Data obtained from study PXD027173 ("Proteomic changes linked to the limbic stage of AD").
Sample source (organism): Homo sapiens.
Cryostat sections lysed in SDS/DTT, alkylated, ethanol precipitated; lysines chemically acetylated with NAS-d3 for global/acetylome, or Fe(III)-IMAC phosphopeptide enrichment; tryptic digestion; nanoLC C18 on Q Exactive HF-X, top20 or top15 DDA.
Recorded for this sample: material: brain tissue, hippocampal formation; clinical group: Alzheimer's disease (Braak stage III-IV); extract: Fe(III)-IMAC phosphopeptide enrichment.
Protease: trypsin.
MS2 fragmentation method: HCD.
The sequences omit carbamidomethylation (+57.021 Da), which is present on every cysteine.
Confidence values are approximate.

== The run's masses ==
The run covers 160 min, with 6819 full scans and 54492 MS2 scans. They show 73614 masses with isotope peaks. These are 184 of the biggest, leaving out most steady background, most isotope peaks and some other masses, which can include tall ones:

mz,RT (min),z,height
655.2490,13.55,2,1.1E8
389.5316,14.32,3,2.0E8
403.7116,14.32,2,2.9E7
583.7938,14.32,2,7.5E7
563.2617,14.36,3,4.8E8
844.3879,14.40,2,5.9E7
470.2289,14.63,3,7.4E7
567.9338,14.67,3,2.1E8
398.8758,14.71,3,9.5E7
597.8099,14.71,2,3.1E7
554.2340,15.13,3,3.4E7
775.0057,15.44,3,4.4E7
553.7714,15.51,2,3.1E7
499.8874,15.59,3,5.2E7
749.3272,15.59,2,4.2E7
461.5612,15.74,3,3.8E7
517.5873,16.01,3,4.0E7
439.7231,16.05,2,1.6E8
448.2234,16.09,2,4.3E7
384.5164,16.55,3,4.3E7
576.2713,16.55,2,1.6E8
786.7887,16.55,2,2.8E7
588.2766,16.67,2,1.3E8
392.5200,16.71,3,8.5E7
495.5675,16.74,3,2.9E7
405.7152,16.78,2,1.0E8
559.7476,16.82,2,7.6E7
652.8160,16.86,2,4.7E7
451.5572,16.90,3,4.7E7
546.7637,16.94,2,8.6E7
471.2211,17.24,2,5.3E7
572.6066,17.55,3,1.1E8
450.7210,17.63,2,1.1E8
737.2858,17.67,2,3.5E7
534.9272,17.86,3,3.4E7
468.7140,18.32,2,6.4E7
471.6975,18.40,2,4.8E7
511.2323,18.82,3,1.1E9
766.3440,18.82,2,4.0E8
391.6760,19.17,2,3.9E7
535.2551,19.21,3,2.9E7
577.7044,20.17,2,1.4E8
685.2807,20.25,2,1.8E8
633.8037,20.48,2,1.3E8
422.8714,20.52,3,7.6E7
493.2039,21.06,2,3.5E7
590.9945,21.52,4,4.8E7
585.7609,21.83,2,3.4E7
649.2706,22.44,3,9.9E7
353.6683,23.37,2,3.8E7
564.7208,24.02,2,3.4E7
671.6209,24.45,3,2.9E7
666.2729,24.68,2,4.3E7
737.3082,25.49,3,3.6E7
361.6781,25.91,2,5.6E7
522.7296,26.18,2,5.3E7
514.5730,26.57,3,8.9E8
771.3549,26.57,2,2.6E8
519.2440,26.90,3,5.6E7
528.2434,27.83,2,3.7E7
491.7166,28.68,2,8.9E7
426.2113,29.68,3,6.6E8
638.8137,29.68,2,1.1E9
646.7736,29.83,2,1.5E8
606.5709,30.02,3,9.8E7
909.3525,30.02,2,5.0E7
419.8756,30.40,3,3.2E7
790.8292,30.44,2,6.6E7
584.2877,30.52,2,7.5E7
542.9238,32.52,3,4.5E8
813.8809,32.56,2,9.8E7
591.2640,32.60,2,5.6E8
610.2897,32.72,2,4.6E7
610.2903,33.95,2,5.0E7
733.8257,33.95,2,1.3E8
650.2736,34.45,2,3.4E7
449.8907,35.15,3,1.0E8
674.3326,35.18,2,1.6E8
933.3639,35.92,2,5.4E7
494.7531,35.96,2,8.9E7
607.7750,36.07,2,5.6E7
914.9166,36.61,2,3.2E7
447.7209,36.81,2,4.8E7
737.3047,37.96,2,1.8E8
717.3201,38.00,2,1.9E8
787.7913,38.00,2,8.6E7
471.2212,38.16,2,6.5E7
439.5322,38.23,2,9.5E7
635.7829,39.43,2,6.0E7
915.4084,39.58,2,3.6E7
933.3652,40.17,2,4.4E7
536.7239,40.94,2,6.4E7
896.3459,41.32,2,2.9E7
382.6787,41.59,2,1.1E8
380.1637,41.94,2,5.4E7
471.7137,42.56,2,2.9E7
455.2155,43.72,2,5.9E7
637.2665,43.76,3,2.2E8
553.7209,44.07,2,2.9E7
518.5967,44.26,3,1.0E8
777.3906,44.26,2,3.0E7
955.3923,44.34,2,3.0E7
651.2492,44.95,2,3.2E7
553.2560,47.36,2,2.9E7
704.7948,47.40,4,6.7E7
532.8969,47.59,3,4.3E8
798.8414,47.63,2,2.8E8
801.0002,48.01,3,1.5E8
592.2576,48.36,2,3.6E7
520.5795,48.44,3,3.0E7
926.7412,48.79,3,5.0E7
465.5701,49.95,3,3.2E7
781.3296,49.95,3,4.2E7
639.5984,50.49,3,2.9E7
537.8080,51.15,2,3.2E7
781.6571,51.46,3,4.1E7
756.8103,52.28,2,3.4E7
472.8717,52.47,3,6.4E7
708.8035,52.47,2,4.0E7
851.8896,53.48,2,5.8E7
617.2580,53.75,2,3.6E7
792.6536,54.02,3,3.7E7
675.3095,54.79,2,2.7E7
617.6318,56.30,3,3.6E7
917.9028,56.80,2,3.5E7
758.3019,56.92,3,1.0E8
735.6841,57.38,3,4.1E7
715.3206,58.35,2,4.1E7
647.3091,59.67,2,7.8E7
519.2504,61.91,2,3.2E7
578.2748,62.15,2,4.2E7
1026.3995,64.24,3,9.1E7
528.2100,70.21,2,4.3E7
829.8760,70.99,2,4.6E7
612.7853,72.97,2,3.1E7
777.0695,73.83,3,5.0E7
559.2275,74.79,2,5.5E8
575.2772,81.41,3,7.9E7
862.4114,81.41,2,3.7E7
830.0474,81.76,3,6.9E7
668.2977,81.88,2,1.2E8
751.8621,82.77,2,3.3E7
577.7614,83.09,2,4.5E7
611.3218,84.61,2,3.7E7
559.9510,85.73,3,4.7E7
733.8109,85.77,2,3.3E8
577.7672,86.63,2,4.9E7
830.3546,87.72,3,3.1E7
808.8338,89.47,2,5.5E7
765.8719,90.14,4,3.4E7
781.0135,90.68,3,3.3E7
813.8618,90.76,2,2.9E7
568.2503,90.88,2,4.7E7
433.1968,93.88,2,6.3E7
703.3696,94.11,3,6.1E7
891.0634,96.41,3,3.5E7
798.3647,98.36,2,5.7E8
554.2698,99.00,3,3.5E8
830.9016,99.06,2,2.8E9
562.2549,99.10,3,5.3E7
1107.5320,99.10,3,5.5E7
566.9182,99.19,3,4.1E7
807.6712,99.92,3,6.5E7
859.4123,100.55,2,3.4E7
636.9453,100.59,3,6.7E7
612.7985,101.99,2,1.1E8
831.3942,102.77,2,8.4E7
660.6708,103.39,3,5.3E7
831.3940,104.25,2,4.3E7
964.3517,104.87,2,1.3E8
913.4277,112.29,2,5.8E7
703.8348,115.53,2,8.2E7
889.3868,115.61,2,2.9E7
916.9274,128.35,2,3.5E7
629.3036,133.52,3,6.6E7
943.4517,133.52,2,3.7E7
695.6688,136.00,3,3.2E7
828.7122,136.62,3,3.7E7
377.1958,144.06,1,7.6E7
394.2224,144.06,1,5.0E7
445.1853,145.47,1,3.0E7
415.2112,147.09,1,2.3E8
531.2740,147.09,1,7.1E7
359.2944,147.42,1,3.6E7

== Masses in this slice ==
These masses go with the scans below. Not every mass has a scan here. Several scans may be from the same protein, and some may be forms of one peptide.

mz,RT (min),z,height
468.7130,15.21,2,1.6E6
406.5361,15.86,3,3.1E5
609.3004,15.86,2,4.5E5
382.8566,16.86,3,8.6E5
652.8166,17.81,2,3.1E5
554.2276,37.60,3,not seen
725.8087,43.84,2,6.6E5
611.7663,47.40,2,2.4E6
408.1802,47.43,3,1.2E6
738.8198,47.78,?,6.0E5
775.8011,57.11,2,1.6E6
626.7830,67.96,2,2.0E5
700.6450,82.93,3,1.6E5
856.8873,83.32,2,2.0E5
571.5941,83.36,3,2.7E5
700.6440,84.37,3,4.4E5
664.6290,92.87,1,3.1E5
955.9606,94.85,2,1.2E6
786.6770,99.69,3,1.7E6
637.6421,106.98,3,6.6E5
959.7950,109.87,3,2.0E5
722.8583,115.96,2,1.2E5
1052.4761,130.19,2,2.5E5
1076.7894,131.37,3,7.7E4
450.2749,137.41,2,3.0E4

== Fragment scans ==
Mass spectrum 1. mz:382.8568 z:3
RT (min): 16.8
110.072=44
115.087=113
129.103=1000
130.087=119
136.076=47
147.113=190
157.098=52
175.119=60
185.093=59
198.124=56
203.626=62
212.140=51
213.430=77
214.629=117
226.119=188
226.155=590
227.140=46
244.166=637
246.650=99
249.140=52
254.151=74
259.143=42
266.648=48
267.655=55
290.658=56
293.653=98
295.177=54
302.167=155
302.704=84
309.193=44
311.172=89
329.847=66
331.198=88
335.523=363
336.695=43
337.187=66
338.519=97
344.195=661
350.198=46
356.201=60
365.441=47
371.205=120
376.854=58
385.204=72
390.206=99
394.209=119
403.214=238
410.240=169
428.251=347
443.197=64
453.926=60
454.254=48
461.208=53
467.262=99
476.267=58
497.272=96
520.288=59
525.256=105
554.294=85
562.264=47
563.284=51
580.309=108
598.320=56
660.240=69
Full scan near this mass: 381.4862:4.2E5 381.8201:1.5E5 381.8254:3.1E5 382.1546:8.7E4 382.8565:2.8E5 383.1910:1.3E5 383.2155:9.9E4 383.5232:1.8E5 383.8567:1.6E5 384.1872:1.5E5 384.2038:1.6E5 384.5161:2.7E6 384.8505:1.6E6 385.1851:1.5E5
Putative peptide: PKPQTS[+79.9663]PSPK
Match confidence: 80%
Other candidates: PKPQT[+79.9663]SPSPK - 20%
Protein: Adenylyl cyclase-associated protein 1 (CAP1, Q01518)
Fragment annotation under the best match:
* 147.113 = y1
* 244.166 = y2
* 331.198 = y3
* 428.251 = y4
* 214.629 = y4++
* 461.208 = y8++
* 525.256 = y9++
* 226.155 = b2
* 129.103 = y1-H2O
* 130.087 = y1-NH3
* 227.140 = y2-NH3
* 157.098 = y3-H2O++
* 410.240 = y4-H2O
* 497.272 = y5-H3PO4
* 249.140 = y5-H3PO4++
* 598.320 = y6-H3PO4
* 476.267 = y9-H3PO4++
* 267.655 = b5-H2O++
* 311.172 = b6-H3PO4++
* 403.214 = b8-H3PO4++
* 443.197 = b8-H2O++
* 350.198 = prec-H3PO4+++
* 376.854 = prec-H2O+++
* 185.093 = int PS
* 198.124 = int PQ-CO
* 226.119 = int PQ

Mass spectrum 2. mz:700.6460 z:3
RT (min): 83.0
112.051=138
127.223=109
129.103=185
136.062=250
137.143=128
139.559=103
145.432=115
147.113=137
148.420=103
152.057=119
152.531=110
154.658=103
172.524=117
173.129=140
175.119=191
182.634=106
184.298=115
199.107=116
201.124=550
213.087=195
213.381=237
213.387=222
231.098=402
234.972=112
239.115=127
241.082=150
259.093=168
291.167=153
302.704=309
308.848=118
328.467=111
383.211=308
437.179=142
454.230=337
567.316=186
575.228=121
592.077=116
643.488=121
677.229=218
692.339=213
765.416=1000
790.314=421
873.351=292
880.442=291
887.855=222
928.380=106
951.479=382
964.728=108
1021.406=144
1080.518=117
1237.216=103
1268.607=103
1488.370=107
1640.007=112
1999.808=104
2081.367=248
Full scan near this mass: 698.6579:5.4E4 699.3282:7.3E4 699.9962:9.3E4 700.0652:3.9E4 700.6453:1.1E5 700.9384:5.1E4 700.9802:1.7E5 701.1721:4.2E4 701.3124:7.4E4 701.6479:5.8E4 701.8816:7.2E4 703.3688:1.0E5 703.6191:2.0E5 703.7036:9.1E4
Putative peptide: THS[+79.9663]VN[+0.9840]GITEEADPTIYSGK
Match confidence: 90%
Protein: Cold shock domain-containing protein E1 (CSDE1, O75534)
Fragment annotation:
* 147.113 = y1
* 291.167 = y3
* 454.230 = y4
* 567.316 = y5
* 765.416 = y7
* 383.211 = y7++
* 880.442 = y8
* 951.479 = y9
* 1080.518 = y10
* 239.115 = b2
* 677.229 = b6
* 790.314 = b7
* 575.228 = b10++
* 129.103 = y1-H2O
* 692.339 = b7-H3PO4
* 873.351 = b8-H2O
* 437.179 = b8-H2O++
* 199.107 = int PT
* 213.087 = int DP
* 231.098 = int TE
* 241.082 = int EE-H2O
* 259.093 = int EE

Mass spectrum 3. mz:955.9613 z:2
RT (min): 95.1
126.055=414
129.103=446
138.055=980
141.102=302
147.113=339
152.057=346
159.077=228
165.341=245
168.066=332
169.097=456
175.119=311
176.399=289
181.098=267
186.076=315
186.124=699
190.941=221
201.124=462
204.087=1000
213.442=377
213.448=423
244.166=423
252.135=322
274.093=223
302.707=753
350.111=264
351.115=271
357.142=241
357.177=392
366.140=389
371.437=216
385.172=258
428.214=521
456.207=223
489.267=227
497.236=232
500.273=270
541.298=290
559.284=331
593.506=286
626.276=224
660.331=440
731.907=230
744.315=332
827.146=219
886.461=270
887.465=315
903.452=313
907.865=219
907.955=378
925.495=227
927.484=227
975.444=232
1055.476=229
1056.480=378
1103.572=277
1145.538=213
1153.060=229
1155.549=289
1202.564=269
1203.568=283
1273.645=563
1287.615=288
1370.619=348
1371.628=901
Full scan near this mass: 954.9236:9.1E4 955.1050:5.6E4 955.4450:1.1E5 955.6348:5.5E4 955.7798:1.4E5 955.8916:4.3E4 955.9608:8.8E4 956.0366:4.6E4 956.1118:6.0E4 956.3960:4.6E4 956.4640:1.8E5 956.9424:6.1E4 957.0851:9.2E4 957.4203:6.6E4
Putative peptide: VEQALSEVASS[+79.9663]LQSSAPK
Match confidence: 55%
Other candidates: VEQALSEVAS[+79.9663]SLQSSAPK - 15%; VEQALSEVASSLQS[+79.9663]SAPK - 10%; VEQALSEVASSLQSS[+79.9663]APK - 10%
Protein: Tetratricopeptide repeat protein 7B (TTC7B, Q86TV6)
Fragment annotation under the best match:
* 147.113 = y1
* 244.166 = y2
* 489.267 = y5
* 1055.476 = y10
* 1370.619 = y13
* 357.177 = b3
* 428.214 = b4
* 541.298 = b5
* 927.484 = b9
* 129.103 = y1-H2O
* 886.461 = y9-H3PO4
* 201.124 = a2

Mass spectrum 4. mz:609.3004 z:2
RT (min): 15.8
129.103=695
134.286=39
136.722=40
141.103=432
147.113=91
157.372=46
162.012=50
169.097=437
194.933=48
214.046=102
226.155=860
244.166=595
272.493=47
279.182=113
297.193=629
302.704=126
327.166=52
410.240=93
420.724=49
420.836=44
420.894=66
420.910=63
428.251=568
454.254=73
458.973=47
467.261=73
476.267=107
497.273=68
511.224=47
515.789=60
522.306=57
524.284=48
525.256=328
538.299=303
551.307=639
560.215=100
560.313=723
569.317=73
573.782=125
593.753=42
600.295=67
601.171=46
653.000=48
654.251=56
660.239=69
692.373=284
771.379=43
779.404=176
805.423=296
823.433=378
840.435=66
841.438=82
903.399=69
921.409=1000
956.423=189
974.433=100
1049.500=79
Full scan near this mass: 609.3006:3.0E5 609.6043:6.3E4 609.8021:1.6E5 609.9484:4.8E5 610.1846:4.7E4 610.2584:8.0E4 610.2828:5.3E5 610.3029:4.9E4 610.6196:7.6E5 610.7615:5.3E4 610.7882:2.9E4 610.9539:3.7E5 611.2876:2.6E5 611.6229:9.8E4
Putative peptide: APKPQTS[+79.9663]PSPK
Match confidence: 90%
Other candidates: APKPQT[+79.9663]SPSPK - 5%
Protein: Adenylyl cyclase-associated protein 1 (CAP1, Q01518)
Fragment annotation under the best match:
* 147.113 = y1
* 244.166 = y2
* 428.251 = y4
* 921.409 = y8
* 1049.500 = y9
* 525.256 = y9++
* 573.782 = y10++
* 169.097 = b2
* 297.193 = b3
* 522.306 = b5
* 974.433 = b9
* 129.103 = y1-H2O
* 226.155 = y2-H2O
* 410.240 = y4-H2O
* 497.273 = y5-H3PO4
* 823.433 = y8-H3PO4
* 903.399 = y8-H2O
* 476.267 = y9-H3PO4++
* 279.182 = b3-H2O
* 692.373 = b7-H3PO4
* 956.423 = b9-H2O
* 141.103 = a2
* 560.313 = prec-H3PO4++
* 600.295 = prec-H2O++
* 327.166 = int PQT

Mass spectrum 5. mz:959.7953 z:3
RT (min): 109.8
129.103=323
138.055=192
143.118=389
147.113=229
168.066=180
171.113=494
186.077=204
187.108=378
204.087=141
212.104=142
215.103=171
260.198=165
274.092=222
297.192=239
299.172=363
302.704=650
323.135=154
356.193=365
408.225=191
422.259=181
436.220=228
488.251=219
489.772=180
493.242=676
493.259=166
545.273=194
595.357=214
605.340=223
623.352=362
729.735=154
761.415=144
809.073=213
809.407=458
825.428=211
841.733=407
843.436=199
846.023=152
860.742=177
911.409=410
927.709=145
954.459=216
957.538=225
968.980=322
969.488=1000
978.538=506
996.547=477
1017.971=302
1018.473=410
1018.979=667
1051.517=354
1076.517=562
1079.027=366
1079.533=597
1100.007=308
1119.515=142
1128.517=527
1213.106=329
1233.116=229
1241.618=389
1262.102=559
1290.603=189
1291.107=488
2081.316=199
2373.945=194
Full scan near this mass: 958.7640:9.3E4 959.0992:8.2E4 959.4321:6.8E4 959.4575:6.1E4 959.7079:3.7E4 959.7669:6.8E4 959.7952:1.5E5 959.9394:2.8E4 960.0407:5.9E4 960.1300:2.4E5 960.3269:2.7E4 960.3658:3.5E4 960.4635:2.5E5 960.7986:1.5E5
Putative peptide: GLQGPGLGYPTSSTEDLQPGHSS[+79.9663]ASLIK
Match confidence: 35%
Other candidates: GLQGPGLGYPTSSTEDLQPGHSSAS[+79.9663]LIK - 30%; GLQGPGLGYPTSSTEDLQPGHS[+79.9663]SASLIK - 20%
Protein: UPF0606 protein KIAA1549 (KIAA1549, Q9HCM3)
Fragment annotation under the best match:
* 147.113 = y1
* 260.198 = y2
* 1076.517 = y10
* 1017.971 = y19++
* 171.113 = b2
* 299.172 = b3
* 356.193 = b4
* 623.352 = b7
* 843.436 = b9
* 129.103 = y1-H2O
* 978.538 = y10-H3PO4
* 489.772 = y10-H3PO4++
* 968.980 = y19-H3PO4++
* 1079.027 = y21-H3PO4++
* 436.220 = b5-NH3
* 493.242 = b6-NH3
* 605.340 = b7-H2O
* 825.428 = b9-H2O
* 143.118 = a2
* 595.357 = a7
* 212.104 = int GPG
* 488.251 = int PGLGY
* 1018.473 = y19++ 13C
* 1018.979 = y19++ 13C2
* 1079.533 = y21-H3PO4++ 13C

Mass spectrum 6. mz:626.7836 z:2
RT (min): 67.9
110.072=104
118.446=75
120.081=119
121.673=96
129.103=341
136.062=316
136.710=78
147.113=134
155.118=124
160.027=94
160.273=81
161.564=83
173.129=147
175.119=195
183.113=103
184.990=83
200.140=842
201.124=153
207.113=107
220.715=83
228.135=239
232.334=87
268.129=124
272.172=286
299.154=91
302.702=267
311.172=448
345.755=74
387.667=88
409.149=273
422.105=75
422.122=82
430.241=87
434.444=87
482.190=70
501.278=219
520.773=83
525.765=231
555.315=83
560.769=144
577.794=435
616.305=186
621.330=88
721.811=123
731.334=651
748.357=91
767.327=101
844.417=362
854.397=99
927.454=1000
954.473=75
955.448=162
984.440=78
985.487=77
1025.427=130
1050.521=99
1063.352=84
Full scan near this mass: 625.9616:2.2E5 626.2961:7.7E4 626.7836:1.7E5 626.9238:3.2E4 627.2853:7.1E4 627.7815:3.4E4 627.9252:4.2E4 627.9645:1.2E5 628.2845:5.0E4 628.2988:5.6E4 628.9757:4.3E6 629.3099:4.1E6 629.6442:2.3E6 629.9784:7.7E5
Putative peptide: NIT[+79.9663]LDDASAPR
Match confidence: 99%
Protein: Cold shock domain-containing protein E1 (CSDE1, O75534)
Fragment annotation:
* 175.119 = y1
* 272.172 = y2
* 430.241 = y4
* 501.278 = y5
* 616.305 = y6
* 731.334 = y7
* 844.417 = y8
* 1025.427 = y9
* 228.135 = b2
* 409.149 = b3
* 927.454 = y9-H3PO4
* 520.773 = y10-H3PO4++
* 311.172 = b3-H3PO4
* 200.140 = a2
* 577.794 = prec-H3PO4++

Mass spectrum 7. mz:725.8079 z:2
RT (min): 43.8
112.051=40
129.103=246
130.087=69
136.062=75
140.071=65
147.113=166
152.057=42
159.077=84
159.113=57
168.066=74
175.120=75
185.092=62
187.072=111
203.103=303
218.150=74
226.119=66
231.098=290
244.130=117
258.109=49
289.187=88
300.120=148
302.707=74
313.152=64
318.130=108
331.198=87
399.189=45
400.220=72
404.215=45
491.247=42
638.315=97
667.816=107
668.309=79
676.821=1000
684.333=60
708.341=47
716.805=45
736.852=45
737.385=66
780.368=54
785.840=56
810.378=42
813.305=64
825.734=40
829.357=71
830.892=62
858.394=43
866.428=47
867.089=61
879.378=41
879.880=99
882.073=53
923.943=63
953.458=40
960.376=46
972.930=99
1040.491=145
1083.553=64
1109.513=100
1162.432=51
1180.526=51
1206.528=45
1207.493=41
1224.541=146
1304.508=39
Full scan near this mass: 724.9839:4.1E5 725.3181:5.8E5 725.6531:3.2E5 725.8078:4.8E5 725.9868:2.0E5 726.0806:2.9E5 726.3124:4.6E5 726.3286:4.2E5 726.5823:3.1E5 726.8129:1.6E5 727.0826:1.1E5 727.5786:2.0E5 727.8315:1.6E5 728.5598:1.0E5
Putative peptide: KDS[+79.9663]SSEVFSDAAK
Match confidence: 95%
Protein: Rho GTPase-activating protein 21 (ARHGAP21, Q5T5U3)
Fragment annotation:
* 147.113 = y1
* 218.150 = y2
* 289.187 = y3
* 404.215 = y4
* 491.247 = y5
* 638.315 = y6
* 737.385 = y7
* 866.428 = y8
* 953.458 = y9
* 1040.491 = y10
* 1207.493 = y11
* 244.130 = b2
* 813.305 = b7
* 960.376 = b8
* 1162.432 = b10
* 1304.508 = b12
* 129.103 = y1-H2O
* 130.087 = y1-NH3
* 1109.513 = y11-H3PO4
* 1224.541 = y12-H3PO4
* 226.119 = b2-H2O
* 313.152 = b3-H3PO4
* 1206.528 = b12-H3PO4
* 676.821 = prec-H3PO4++
* 716.805 = prec-H2O++
* 159.077 = int DA-CO
* 187.072 = int DA
* 258.109 = int DAA

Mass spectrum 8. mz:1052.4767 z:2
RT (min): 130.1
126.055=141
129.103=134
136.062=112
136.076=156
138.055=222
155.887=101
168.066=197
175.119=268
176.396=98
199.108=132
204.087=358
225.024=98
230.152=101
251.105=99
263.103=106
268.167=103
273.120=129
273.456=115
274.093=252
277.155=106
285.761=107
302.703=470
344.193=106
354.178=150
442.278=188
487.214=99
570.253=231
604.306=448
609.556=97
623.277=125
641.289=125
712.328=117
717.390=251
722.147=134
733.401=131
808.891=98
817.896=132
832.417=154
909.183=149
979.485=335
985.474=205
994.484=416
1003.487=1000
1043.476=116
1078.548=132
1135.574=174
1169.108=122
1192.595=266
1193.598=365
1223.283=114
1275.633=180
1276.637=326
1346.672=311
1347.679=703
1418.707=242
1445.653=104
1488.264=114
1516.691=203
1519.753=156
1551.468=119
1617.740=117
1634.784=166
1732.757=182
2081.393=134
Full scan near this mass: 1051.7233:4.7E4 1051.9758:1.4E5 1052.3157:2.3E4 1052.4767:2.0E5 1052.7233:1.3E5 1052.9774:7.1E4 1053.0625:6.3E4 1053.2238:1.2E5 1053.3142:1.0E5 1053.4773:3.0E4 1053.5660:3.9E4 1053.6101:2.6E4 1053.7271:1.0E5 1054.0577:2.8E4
Putative peptide: GTGGVDTAAT[+79.9663]GGVFDISNLDR via the M+1 peak
Match confidence: 95%
Protein: Creatine kinase U-type, mitochondrial (CKMT1A, P12532)
Fragment annotation:
* 175.119 = y1
* 604.306 = y5
* 717.390 = y6
* 832.417 = y7
* 979.485 = y8
* 1078.548 = y9
* 1135.574 = y10
* 1192.595 = y11
* 273.120 = b4
* 487.214 = b6
* 1275.633 = y12-H3PO4
* 1346.672 = y13-H3PO4
* 354.178 = b5-H2O
* 570.253 = b7-H2O
* 641.289 = b8-H2O
* 712.328 = b9-H2O
* 1193.598 = y11 13C
* 1276.637 = y12-H3PO4 13C
* 1347.679 = y13-H3PO4 13C

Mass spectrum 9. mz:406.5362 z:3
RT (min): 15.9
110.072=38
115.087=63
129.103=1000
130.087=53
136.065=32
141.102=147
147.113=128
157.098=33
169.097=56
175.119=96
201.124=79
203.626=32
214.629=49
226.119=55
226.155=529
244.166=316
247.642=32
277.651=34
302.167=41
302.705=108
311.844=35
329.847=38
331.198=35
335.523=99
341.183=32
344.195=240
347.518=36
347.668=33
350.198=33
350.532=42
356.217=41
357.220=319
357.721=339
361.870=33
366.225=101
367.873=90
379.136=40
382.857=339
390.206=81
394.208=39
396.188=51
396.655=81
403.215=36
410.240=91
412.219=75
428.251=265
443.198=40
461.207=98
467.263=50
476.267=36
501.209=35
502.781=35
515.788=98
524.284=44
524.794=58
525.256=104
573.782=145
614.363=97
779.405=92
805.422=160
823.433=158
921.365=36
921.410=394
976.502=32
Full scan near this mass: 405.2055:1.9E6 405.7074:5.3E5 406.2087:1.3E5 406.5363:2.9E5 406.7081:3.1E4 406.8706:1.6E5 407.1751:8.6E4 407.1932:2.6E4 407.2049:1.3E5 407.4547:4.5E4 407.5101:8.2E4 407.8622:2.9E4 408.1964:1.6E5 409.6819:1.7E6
Same neutral mass as scan 4, in a different charge state and at about the same time. Recurring here: that scan's b2, y1, y2, y4, y8, y9++ and y10++.
Putative peptide: APKPQTS[+79.9663]PSPK
Match confidence: 60%
Other candidates: APKPQT[+79.9663]SPSPK - 40%
Protein: Adenylyl cyclase-associated protein 1 (CAP1, Q01518)
Fragment annotation under the best match:
* 147.113 = y1
* 244.166 = y2
* 331.198 = y3
* 428.251 = y4
* 214.629 = y4++
* 921.410 = y8
* 461.207 = y8++
* 525.256 = y9++
* 573.782 = y10++
* 382.857 = y10+++
* 169.097 = b2
* 129.103 = y1-H2O
* 130.087 = y1-NH3
* 226.155 = y2-H2O
* 157.098 = y3-H2O++
* 410.240 = y4-H2O
* 823.433 = y8-H3PO4
* 412.219 = y8-H3PO4++
* 476.267 = y9-H3PO4++
* 524.794 = y10-H3PO4++
* 141.102 = a2

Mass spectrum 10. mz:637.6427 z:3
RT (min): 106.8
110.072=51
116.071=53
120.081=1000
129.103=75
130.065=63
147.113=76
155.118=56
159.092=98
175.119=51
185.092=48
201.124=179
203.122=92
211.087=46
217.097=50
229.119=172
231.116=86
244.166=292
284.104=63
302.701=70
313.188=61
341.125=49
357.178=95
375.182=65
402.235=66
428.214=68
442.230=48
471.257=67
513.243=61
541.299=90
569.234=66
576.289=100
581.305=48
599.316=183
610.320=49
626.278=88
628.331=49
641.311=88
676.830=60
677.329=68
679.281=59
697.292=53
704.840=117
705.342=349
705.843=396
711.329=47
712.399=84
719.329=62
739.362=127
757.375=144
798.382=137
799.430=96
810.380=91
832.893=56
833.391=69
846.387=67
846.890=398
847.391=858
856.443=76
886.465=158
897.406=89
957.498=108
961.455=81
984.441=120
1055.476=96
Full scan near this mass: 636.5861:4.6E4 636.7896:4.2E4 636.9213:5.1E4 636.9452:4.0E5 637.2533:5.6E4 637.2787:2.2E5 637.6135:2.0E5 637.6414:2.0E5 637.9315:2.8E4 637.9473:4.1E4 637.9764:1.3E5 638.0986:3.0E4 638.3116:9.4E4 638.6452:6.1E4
Putative peptide: VEQALSEVASSLQS[+79.9663]SAPK
Match confidence: 80%
Other candidates: VEQALSEVASSLQSS[+79.9663]APK - 15%
Protein: Tetratricopeptide repeat protein 7B (TTC7B, Q86TV6)
Fragment annotation under the best match:
* 147.113 = y1
* 244.166 = y2
* 402.235 = y4
* 569.234 = y5
* 697.292 = y6
* 810.380 = y7
* 897.406 = y8
* 984.441 = y9
* 1055.476 = y10
* 229.119 = b2
* 357.178 = b3
* 428.214 = b4
* 541.299 = b5
* 628.331 = b6
* 757.375 = b7
* 856.443 = b8
* 129.103 = y1-H2O
* 471.257 = y5-H3PO4
* 599.316 = y6-H3PO4
* 679.281 = y6-H2O
* 712.399 = y7-H3PO4
* 799.430 = y8-H3PO4
* 886.465 = y9-H3PO4
* 957.498 = y10-H3PO4
* 832.893 = y16-H2O++
* 833.391 = y16-NH3++
* 610.320 = b6-H2O
* 739.362 = b7-H2O
* 201.124 = a2
* 313.188 = int QAL
* 442.230 = int EQAL

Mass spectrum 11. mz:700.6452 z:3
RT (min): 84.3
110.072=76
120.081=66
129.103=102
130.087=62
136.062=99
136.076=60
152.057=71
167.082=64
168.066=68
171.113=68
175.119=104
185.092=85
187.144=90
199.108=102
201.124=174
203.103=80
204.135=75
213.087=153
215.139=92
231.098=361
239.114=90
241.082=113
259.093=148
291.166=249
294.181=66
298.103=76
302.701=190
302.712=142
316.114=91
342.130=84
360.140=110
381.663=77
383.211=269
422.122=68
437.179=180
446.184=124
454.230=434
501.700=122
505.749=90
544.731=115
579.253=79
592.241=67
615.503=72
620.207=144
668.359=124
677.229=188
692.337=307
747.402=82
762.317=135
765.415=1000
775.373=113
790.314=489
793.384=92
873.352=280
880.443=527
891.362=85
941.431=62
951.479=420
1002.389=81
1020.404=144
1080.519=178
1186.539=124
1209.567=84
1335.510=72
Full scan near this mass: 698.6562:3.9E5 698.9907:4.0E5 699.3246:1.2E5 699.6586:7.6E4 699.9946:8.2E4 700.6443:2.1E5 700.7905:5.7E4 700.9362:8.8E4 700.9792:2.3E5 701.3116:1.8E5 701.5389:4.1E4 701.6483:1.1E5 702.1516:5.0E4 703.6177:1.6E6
The same precursor as scan 2. The peaks in common include that scan's b7, y3, y4, y7, y7++, y8, y9 and y10.
Putative peptide: THS[+79.9663]VN[+0.9840]GITEEADPTIYSGK
Match confidence: 90%
Protein: Cold shock domain-containing protein E1 (CSDE1, O75534)
Fragment annotation:
* 204.135 = y2
* 291.166 = y3
* 454.230 = y4
* 668.359 = y6
* 765.415 = y7
* 383.211 = y7++
* 880.443 = y8
* 951.479 = y9
* 1080.519 = y10
* 1209.567 = y11
* 239.114 = b2
* 620.207 = b5
* 677.229 = b6
* 790.314 = b7
* 891.362 = b8
* 446.184 = b8++
* 1020.404 = b9
* 1335.510 = b12
* 129.103 = y1-H2O
* 130.087 = y1-NH3
* 747.402 = y7-H2O
* 579.253 = b6-H3PO4
* 692.337 = b7-H3PO4
* 793.384 = b8-H3PO4
* 873.352 = b8-H2O
* 437.179 = b8-H2O++
* 1002.389 = b9-H2O
* 501.700 = b9-H2O++
* 762.317 = a7
* 171.113 = int GI
* 185.092 = int DP-CO
* 187.144 = int IT-CO
* 199.108 = int PT
* 203.103 = int TE-CO
* 213.087 = int DP
* 215.139 = int IT
* 231.098 = int TE
* 241.082 = int EE-H2O
* 259.093 = int EE
* 298.103 = int EAD-H2O
* 316.114 = int EAD
* 342.130 = int TEE-H2O
* 360.140 = int TEE
* 110.072 = immonium H
* 136.076 = immonium Y

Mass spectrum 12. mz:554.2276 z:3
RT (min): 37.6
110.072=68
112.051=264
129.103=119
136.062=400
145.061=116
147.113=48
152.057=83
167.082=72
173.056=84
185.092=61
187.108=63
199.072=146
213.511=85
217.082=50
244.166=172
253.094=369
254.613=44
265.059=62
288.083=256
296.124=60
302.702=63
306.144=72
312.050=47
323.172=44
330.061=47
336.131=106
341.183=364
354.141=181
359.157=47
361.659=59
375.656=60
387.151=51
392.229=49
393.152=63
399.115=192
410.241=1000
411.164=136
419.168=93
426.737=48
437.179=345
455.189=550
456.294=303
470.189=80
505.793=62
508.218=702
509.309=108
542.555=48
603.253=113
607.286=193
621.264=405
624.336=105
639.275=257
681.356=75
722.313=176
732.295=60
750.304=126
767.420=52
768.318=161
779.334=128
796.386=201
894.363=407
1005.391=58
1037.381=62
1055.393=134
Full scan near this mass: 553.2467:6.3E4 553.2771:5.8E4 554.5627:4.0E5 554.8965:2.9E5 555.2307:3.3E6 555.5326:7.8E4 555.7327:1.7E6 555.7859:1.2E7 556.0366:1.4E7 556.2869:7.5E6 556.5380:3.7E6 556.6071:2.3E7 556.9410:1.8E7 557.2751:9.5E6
Putative peptide: DHTTPSENGDVPS[+79.9663]PK
Match confidence: 90%
Protein: UPF0606 protein KIAA1549 (KIAA1549, Q9HCM3)
Fragment annotation:
* 147.113 = y1
* 244.166 = y2
* 411.164 = y3
* 508.218 = y4
* 254.613 = y4++
* 607.286 = y5
* 722.313 = y6
* 361.659 = y6++
* 779.334 = y7
* 253.094 = b2
* 354.141 = b3
* 455.189 = b4
* 639.275 = b6
* 768.318 = b7
* 129.103 = y1-H2O
* 393.152 = y3-H2O
* 410.241 = y4-H3PO4
* 509.309 = y5-H3PO4
* 624.336 = y6-H3PO4
* 681.356 = y7-H3PO4
* 341.183 = y7-H3PO4++
* 1005.391 = y9-NH3
* 336.131 = b3-H2O
* 437.179 = b4-H2O
* 621.264 = b6-H2O
* 750.304 = b7-H2O
* 375.656 = b7-H2O++
* 1037.381 = b10-NH3
* 145.061 = int GD-CO
* 167.082 = int PS-H2O
* 173.056 = int GD
* 185.092 = int PS
* 199.072 = int SE-H2O
* 217.082 = int SE
* 265.059 = int PS[+79.9663]
* 110.072 = immonium H

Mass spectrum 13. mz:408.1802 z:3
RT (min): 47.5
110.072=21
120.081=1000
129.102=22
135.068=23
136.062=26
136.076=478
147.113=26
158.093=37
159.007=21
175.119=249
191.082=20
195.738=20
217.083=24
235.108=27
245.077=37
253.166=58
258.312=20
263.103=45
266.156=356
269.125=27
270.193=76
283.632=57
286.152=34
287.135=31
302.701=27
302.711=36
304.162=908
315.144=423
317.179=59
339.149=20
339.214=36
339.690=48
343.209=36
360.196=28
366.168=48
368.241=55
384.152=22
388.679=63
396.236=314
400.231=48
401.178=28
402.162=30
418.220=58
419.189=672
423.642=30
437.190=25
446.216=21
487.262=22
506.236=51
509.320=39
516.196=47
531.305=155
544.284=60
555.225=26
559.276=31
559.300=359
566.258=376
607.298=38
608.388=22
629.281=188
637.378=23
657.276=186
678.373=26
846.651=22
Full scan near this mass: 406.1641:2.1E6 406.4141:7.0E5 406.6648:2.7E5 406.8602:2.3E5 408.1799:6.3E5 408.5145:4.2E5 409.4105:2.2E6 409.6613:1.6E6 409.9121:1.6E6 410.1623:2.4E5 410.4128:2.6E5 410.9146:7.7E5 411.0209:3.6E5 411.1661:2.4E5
Putative peptide: IRS[+79.9663]GYFDER
Match confidence: 99%
Protein: Creatine kinase U-type, mitochondrial (CKMT1A, P12532)
Fragment annotation:
* 175.119 = y1
* 304.162 = y2
* 419.189 = y3
* 566.258 = y4
* 283.632 = y4++
* 555.225 = y8++
* 270.193 = b2
* 437.190 = b3
* 657.276 = b5
* 158.093 = y1-NH3
* 286.152 = y2-H2O
* 287.135 = y2-NH3
* 401.178 = y3-H2O
* 402.162 = y3-NH3
* 506.236 = y8-H3PO4++
* 253.166 = b2-NH3
* 339.214 = b3-H3PO4
* 396.236 = b4-H3PO4
* 559.300 = b5-H3PO4
* 516.196 = b8-NH3++
* 629.281 = a5
* 217.083 = int DE-CO
* 235.108 = int FD-CO
* 245.077 = int DE
* 263.103 = int FD
* 120.081 = immonium F
* 136.076 = immonium Y

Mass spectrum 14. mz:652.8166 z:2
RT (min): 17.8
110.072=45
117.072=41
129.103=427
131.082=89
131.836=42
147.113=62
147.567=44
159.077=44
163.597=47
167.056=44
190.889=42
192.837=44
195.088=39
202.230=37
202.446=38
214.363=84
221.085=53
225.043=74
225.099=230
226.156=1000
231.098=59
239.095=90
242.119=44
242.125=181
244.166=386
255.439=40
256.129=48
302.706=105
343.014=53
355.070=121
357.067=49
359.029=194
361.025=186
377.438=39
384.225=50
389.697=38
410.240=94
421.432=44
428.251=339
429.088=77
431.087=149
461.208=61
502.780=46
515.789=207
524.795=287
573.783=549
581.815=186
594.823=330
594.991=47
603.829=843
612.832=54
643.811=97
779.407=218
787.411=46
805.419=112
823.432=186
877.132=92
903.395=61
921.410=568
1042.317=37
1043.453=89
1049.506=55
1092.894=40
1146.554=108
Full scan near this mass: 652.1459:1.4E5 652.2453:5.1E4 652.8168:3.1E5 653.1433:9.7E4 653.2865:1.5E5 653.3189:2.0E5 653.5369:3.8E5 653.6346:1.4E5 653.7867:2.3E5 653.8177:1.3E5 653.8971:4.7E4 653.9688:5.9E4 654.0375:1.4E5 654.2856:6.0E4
Compared with scan 4, this peptide measures about 87.03 Da heavier. The peaks in common include scan 4's y1, y2, y4, y8, y9 and y10++. Shifted by that mass: that scan's b2 to 256.129 (b3 here), b3 to 384.225 (b4 here).
Putative peptide: SAPKPQTS[+79.9663]PSPK
Match confidence: 85%
Other candidates: SAPKPQT[+79.9663]SPSPK - 15%
Protein: Adenylyl cyclase-associated protein 1 (CAP1, Q01518)
Fragment annotation under the best match:
* 147.113 = y1
* 244.166 = y2
* 428.251 = y4
* 921.410 = y8
* 461.208 = y8++
* 1049.506 = y9
* 1146.554 = y10
* 573.783 = y10++
* 159.077 = b2
* 256.129 = b3
* 384.225 = b4
* 129.103 = y1-H2O
* 226.156 = y2-H2O
* 410.240 = y4-H2O
* 823.432 = y8-H3PO4
* 903.395 = y8-H2O
* 524.795 = y10-H3PO4++
* 779.407 = b8-H3PO4
* 1043.453 = b10-H2O
* 131.082 = a2
* 603.829 = prec-H3PO4++
* 643.811 = prec-H2O++

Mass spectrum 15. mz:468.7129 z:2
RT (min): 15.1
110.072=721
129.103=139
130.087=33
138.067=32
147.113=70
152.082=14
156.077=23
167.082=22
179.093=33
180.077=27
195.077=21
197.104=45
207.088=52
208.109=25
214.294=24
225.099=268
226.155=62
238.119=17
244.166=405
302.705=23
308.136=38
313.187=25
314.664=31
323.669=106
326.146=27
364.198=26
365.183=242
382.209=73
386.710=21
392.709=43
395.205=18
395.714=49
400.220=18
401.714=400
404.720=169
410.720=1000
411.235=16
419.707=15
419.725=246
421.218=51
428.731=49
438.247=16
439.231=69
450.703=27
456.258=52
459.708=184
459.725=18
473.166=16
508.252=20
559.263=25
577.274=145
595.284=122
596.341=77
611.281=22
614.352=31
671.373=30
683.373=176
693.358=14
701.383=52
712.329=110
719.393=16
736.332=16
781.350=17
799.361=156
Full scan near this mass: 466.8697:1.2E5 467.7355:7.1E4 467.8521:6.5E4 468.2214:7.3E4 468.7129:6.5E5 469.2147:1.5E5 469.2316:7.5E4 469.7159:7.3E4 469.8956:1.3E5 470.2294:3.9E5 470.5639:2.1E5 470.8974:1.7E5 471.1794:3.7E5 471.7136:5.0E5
Putative peptide: HSTLSS[+79.9663]PK
Match confidence: 90%
Other candidates: HSTLS[+79.9663]SPK - 10%
Protein: Pleckstrin homology domain-containing family A member 5 (PLEKHA5, Q9HAU0)
Fragment annotation under the best match:
* 147.113 = y1
* 244.166 = y2
* 611.281 = y5
* 712.329 = y6
* 799.361 = y7
* 225.099 = b2
* 326.146 = b3
* 439.231 = b4
* 129.103 = y1-H2O
* 130.087 = y1-NH3
* 226.155 = y2-H2O
* 313.187 = y3-H3PO4
* 400.220 = y4-H3PO4
* 614.352 = y6-H3PO4
* 701.383 = y7-H3PO4
* 781.350 = y7-H2O
* 207.088 = b2-H2O
* 308.136 = b3-H2O
* 421.218 = b4-H2O
* 508.252 = b5-H2O
* 595.284 = b6-H3PO4
* 197.104 = a2
* 411.235 = a4
* 419.725 = prec-H3PO4++
* 459.708 = prec-H2O++
* 110.072 = immonium H

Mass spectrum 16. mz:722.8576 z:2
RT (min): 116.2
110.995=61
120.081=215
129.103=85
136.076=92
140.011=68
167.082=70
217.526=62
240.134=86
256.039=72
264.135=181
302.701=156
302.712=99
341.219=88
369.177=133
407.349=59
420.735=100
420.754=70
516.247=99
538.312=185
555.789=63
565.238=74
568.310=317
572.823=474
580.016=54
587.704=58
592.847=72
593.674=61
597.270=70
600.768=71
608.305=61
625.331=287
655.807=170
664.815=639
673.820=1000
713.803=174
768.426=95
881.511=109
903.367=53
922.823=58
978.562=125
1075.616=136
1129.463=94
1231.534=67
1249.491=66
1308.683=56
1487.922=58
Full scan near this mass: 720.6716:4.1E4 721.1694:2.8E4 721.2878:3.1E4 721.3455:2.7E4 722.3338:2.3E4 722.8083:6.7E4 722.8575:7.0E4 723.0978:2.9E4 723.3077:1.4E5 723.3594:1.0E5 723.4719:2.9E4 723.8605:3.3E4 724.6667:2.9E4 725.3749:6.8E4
Putative peptide: TTS[+79.9663]PPLSIPTTHL
Match confidence: 85%
Other candidates: T[+79.9663]TSPPLSIPTTHL - 5%
Protein: Rho GTPase-activating protein 21 (ARHGAP21, Q5T5U3)
Fragment annotation under the best match:
* 568.310 = y5
* 768.426 = y7
* 881.511 = y8
* 978.562 = y9
* 1075.616 = y10
* 538.312 = y10++
* 572.823 = y11-H3PO4++
* 369.177 = b4-H3PO4

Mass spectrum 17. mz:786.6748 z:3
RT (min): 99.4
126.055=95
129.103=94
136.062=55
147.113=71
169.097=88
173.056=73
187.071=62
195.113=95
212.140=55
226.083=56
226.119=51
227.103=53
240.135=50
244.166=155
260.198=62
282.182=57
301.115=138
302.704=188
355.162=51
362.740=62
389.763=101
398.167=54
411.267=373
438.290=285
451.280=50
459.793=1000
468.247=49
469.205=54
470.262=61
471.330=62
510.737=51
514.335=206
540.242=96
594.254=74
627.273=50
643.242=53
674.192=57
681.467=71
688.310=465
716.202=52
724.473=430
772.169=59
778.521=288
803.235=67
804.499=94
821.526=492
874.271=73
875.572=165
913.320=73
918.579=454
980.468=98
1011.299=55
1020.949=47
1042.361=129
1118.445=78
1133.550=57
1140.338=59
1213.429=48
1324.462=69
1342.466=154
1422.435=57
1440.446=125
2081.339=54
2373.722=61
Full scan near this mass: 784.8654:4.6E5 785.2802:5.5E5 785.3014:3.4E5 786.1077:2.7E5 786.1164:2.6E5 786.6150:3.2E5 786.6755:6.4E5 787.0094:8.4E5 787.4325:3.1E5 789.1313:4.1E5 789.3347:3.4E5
Putative peptide: GDQPAASGDS[+79.9663]DDDEPPPLPRLK via the M+1 peak
Match confidence: 65%
Other candidates: GDQPAAS[+79.9663]GDSDDDEPPPLPRLK via the M+1 peak - 20%; none of these - 15%
Protein: Membrane-associated progesterone receptor component 1 (PGRMC1, O00264)
Fragment annotation under the best match:
* 147.113 = y1
* 260.198 = y2
* 173.056 = b2
* 301.115 = b3
* 398.167 = b4
* 469.205 = b5
* 540.242 = b6
* 627.273 = b7
* 1440.446 = b14
* 129.103 = y1-H2O
* 1213.429 = b13-H3PO4
* 1342.466 = b14-H3PO4
* 1422.435 = b14-H2O

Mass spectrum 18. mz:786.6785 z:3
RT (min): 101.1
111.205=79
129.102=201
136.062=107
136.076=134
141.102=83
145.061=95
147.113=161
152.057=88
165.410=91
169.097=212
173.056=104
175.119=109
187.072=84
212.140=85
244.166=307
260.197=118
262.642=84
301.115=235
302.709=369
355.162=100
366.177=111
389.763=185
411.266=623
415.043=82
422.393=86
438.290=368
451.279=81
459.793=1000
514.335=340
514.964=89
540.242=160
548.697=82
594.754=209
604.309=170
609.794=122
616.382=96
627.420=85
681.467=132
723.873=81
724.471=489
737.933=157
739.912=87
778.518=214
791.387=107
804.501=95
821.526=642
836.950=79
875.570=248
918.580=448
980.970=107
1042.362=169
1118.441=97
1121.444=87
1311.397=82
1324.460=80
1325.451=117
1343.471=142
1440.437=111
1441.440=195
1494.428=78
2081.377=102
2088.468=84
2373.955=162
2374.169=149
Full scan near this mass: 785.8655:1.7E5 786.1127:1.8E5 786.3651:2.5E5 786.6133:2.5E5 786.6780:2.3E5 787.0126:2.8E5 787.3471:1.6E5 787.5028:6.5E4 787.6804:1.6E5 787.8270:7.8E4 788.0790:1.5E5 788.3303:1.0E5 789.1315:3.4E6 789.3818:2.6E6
Putative peptide: GDQPAAS[+79.9663]GDSDDDEPPPLPRLK via the M+1 peak
Match confidence: 30%
Other candidates: GDQPAASGDS[+79.9663]DDDEPPPLPRLK via the M+1 peak - 25%; none of these - 45%
Protein: Membrane-associated progesterone receptor component 1 (PGRMC1, O00264), if the peptide is right
Fragment annotation under the best match:
* 147.113 = y1
* 260.197 = y2
* 173.056 = b2
* 301.115 = b3
* 540.242 = b6
* 1311.397 = b13
* 1440.437 = b14
* 129.102 = y1-H2O
* 145.061 = a2
* 1441.440 = b14 13C

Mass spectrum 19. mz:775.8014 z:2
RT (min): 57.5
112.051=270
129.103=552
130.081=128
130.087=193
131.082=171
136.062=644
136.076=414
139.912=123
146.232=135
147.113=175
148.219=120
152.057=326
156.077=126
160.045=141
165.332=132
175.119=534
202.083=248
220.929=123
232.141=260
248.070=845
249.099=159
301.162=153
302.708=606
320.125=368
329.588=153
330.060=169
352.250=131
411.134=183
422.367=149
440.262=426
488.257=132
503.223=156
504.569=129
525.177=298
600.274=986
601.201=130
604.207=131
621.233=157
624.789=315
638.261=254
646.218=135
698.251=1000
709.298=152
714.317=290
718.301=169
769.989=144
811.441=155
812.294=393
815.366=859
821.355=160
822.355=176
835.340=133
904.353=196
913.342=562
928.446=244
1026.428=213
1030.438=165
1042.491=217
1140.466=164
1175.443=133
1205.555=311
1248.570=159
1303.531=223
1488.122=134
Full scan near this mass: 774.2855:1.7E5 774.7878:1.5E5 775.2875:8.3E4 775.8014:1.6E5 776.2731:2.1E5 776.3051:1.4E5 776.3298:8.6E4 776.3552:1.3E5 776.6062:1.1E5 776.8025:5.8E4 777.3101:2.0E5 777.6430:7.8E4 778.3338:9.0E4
Putative peptide: SCYNLTNPSDS[+79.9663]GR
Match confidence: 95%
Protein: Tetratricopeptide repeat protein 7B (TTC7B, Q86TV6)
Fragment annotation:
* 175.119 = y1
* 232.141 = y2
* 601.201 = y5
* 698.251 = y6
* 812.294 = y7
* 913.342 = y8
* 1026.428 = y9
* 1140.466 = y10
* 1303.531 = y11
* 248.070 = b2
* 411.134 = b3
* 525.177 = b4
* 638.261 = b5
* 301.162 = y3-H3PO4
* 503.223 = y5-H3PO4
* 600.274 = y6-H3PO4
* 714.317 = y7-H3PO4
* 815.366 = y8-H3PO4
* 928.446 = y9-H3PO4
* 1042.491 = y10-H3PO4
* 1205.555 = y11-H3PO4
* 621.233 = b5-NH3
* 835.340 = b7-H2O
* 136.076 = immonium Y

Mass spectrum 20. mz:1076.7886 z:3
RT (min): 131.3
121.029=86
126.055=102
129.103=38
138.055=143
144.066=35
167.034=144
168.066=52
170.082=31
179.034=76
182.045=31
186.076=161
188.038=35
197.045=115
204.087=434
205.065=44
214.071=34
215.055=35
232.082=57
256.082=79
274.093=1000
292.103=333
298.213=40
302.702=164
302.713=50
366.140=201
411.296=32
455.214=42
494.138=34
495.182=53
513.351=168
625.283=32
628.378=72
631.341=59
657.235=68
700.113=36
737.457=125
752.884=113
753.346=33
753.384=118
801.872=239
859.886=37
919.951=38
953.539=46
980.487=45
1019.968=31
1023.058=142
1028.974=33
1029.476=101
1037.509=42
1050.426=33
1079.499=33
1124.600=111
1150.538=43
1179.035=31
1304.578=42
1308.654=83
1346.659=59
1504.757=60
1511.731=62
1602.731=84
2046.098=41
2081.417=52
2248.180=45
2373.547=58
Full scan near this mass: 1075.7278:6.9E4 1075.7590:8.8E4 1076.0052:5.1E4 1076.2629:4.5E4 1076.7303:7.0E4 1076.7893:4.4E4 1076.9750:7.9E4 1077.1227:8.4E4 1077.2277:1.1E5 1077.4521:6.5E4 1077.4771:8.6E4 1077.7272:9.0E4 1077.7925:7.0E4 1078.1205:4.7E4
Putative peptide: GM[+15.9949]CEQSYWNPLEDPPCQS[+79.9663]PLDDPLRK
Match confidence: 90%
Protein: Tetratricopeptide repeat protein 7B (TTC7B, Q86TV6)
Fragment annotation:
* 513.351 = y4
* 628.378 = y5
* 953.539 = y8
* 753.346 = y12++
* 1602.731 = y13
* 801.872 = y13++
* 1028.974 = y17++
* 1179.035 = y19++
* 205.065 = b2
* 494.138 = b4
* 129.103 = y1-H2O
* 1504.757 = y13-H3PO4
* 752.884 = y13-H3PO4++
* 1019.968 = y17-H2O++
* 753.384 = y13-H3PO4++ 13C

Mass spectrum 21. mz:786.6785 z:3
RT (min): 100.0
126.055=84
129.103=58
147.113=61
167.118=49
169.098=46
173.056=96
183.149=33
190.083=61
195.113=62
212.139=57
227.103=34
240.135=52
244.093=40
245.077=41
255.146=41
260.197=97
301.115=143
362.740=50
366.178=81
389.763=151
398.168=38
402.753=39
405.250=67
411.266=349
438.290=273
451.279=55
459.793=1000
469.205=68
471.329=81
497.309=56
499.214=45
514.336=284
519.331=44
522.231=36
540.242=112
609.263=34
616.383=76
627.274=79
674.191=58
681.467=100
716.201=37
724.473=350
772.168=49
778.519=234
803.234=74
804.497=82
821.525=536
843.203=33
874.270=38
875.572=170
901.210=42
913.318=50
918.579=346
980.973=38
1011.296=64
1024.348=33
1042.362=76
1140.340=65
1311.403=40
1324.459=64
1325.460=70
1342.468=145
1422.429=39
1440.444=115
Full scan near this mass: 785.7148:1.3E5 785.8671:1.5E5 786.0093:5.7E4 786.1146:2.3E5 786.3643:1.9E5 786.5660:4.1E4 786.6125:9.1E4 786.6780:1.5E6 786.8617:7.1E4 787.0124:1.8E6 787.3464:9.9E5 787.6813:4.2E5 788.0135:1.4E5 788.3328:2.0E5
Putative peptide: GDQPAASGDS[+79.9663]DDDEPPPLPRLK via the M+1 peak
Match confidence: 65%
Other candidates: GDQPAAS[+79.9663]GDSDDDEPPPLPRLK via the M+1 peak - 20%
Protein: Membrane-associated progesterone receptor component 1 (PGRMC1, O00264)
Fragment annotation under the best match:
* 147.113 = y1
* 260.197 = y2
* 173.056 = b2
* 301.115 = b3
* 398.168 = b4
* 469.205 = b5
* 540.242 = b6
* 627.274 = b7
* 1311.403 = b13
* 1440.444 = b14
* 129.103 = y1-H2O
* 522.231 = b6-H2O
* 609.263 = b7-H2O
* 1342.468 = b14-H3PO4
* 1422.429 = b14-H2O

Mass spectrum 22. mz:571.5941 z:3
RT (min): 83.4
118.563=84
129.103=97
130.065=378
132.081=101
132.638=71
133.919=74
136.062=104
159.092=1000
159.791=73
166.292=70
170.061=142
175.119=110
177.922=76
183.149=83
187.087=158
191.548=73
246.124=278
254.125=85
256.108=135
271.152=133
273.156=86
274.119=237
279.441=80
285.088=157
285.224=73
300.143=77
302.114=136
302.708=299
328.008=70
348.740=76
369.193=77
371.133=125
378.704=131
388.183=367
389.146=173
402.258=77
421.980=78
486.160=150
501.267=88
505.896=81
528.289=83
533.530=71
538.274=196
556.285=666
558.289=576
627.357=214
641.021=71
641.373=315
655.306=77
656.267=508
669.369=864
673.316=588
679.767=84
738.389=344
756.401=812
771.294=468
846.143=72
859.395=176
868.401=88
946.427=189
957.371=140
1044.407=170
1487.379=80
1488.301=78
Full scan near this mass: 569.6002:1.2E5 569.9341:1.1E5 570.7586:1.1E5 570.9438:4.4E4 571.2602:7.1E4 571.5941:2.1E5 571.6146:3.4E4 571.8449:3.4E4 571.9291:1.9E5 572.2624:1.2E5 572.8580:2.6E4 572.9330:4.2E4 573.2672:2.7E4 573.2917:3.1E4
Putative peptide: NRPTSISWDGLDS[+79.9663]GK
Match confidence: 99%
Protein: Phosphatidylethanolamine-binding protein 1 (PEBP1, P30086)
Fragment annotation:
* 371.133 = y3
* 486.160 = y4
* 656.267 = y6
* 771.294 = y7
* 957.371 = y8
* 1044.407 = y9
* 271.152 = b2
* 556.285 = b5
* 669.369 = b6
* 756.401 = b7
* 378.704 = b7++
* 129.103 = y1-H2O
* 273.156 = y3-H3PO4
* 388.183 = y4-H3PO4
* 501.267 = y5-H3PO4
* 558.289 = y6-H3PO4
* 673.316 = y7-H3PO4
* 859.395 = y8-H3PO4
* 946.427 = y9-H3PO4
* 254.125 = b2-NH3
* 538.274 = b5-H2O
* 738.389 = b7-H2O
* 528.289 = a5
* 641.373 = a6
* 246.124 = int SW-CO
* 256.108 = int SW-H2O
* 274.119 = int SW
* 302.114 = int WD
* 389.146 = int SWD
* 159.092 = immonium W

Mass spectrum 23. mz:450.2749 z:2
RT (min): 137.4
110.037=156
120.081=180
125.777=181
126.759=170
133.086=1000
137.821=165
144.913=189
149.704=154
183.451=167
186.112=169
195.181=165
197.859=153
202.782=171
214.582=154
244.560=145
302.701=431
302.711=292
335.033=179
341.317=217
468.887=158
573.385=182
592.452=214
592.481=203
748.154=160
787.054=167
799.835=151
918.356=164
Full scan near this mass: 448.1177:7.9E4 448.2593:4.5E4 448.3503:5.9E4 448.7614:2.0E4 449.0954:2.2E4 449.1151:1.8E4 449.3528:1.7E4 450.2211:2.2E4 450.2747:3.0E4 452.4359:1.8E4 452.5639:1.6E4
Putative peptide: not identified

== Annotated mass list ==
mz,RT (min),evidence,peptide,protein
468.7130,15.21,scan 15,HSTLSS[+79.9663]PK (site uncertain),PLEKHA5
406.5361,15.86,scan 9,APKPQTS[+79.9663]PSPK (site uncertain),CAP1
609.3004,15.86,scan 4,APKPQTS[+79.9663]PSPK (site uncertain),CAP1
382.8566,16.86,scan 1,PKPQTS[+79.9663]PSPK (site uncertain),CAP1
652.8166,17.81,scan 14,SAPKPQTS[+79.9663]PSPK (site uncertain),CAP1
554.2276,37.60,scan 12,DHTTPSENGDVPS[+79.9663]PK,KIAA1549
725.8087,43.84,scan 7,KDS[+79.9663]SSEVFSDAAK,ARHGAP21
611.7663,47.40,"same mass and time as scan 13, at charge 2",IRS[+79.9663]GYFDER,CKMT1A
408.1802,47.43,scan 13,IRS[+79.9663]GYFDER,CKMT1A
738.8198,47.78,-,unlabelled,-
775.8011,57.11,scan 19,SCYNLTNPSDS[+79.9663]GR,TTC7B
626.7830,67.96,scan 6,NIT[+79.9663]LDDASAPR,CSDE1
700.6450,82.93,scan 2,THS[+79.9663]VN[+0.9840]GITEEADPTIYSGK,CSDE1
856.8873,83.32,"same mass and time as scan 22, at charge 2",NRPTSISWDGLDS[+79.9663]GK,PEBP1
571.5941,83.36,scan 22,NRPTSISWDGLDS[+79.9663]GK,PEBP1
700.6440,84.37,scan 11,THS[+79.9663]VN[+0.9840]GITEEADPTIYSGK,CSDE1
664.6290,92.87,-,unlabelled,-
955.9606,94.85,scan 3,VEQALSEVASS[+79.9663]LQSSAPK (site uncertain),TTC7B
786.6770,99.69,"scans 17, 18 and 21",GDQPAASGDS[+79.9663]DDDEPPPLPRLK via the M+1 peak (site uncertain),PGRMC1
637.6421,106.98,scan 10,VEQALSEVASSLQS[+79.9663]SAPK (site uncertain),TTC7B
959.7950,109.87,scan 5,GLQGPGLGYPTSSTEDLQPGHSS[+79.9663]ASLIK (site uncertain),KIAA1549
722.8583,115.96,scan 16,TTS[+79.9663]PPLSIPTTHL (site uncertain),ARHGAP21
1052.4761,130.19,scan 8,GTGGVDTAAT[+79.9663]GGVFDISNLDR via the M+1 peak,CKMT1A
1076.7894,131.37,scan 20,GM[+15.9949]CEQSYWNPLEDPPCQS[+79.9663]PLDDPLRK,TTC7B
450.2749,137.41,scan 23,unlabelled,-

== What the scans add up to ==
- Scans 1, 4, 9 and 14: 3 peptides of Adenylyl cyclase-associated protein 1 (CAP1, Q01518). These scans cover residues 301-312 of its 475 residues.
- Scans 2, 6 and 11: 2 peptides of Cold shock domain-containing protein E1 (CSDE1, O75534). These scans cover residues 582-600 and 759-769 of its 798 residues.
- Scans 3, 10, 19 and 20: 3 peptides of Tetratricopeptide repeat protein 7B (TTC7B, Q86TV6). These scans cover residues 272-297, 615-627 and 668-685 of its 843 residues.
- Scans 5 and 12: 2 peptides of UPF0606 protein KIAA1549 (KIAA1549, Q9HCM3). These scans cover residues 1383-1397 and 1902-1929 of its 1950 residues.
- Scans 7 and 16: 2 peptides of Rho GTPase-activating protein 21 (ARHGAP21, Q5T5U3). These scans cover residues 317-329 and 922-934 of its 1958 residues.
- Scans 8 and 13: 2 peptides of Creatine kinase U-type, mitochondrial (CKMT1A, P12532). These scans cover residues 149-157 and 354-374 of its 417 residues.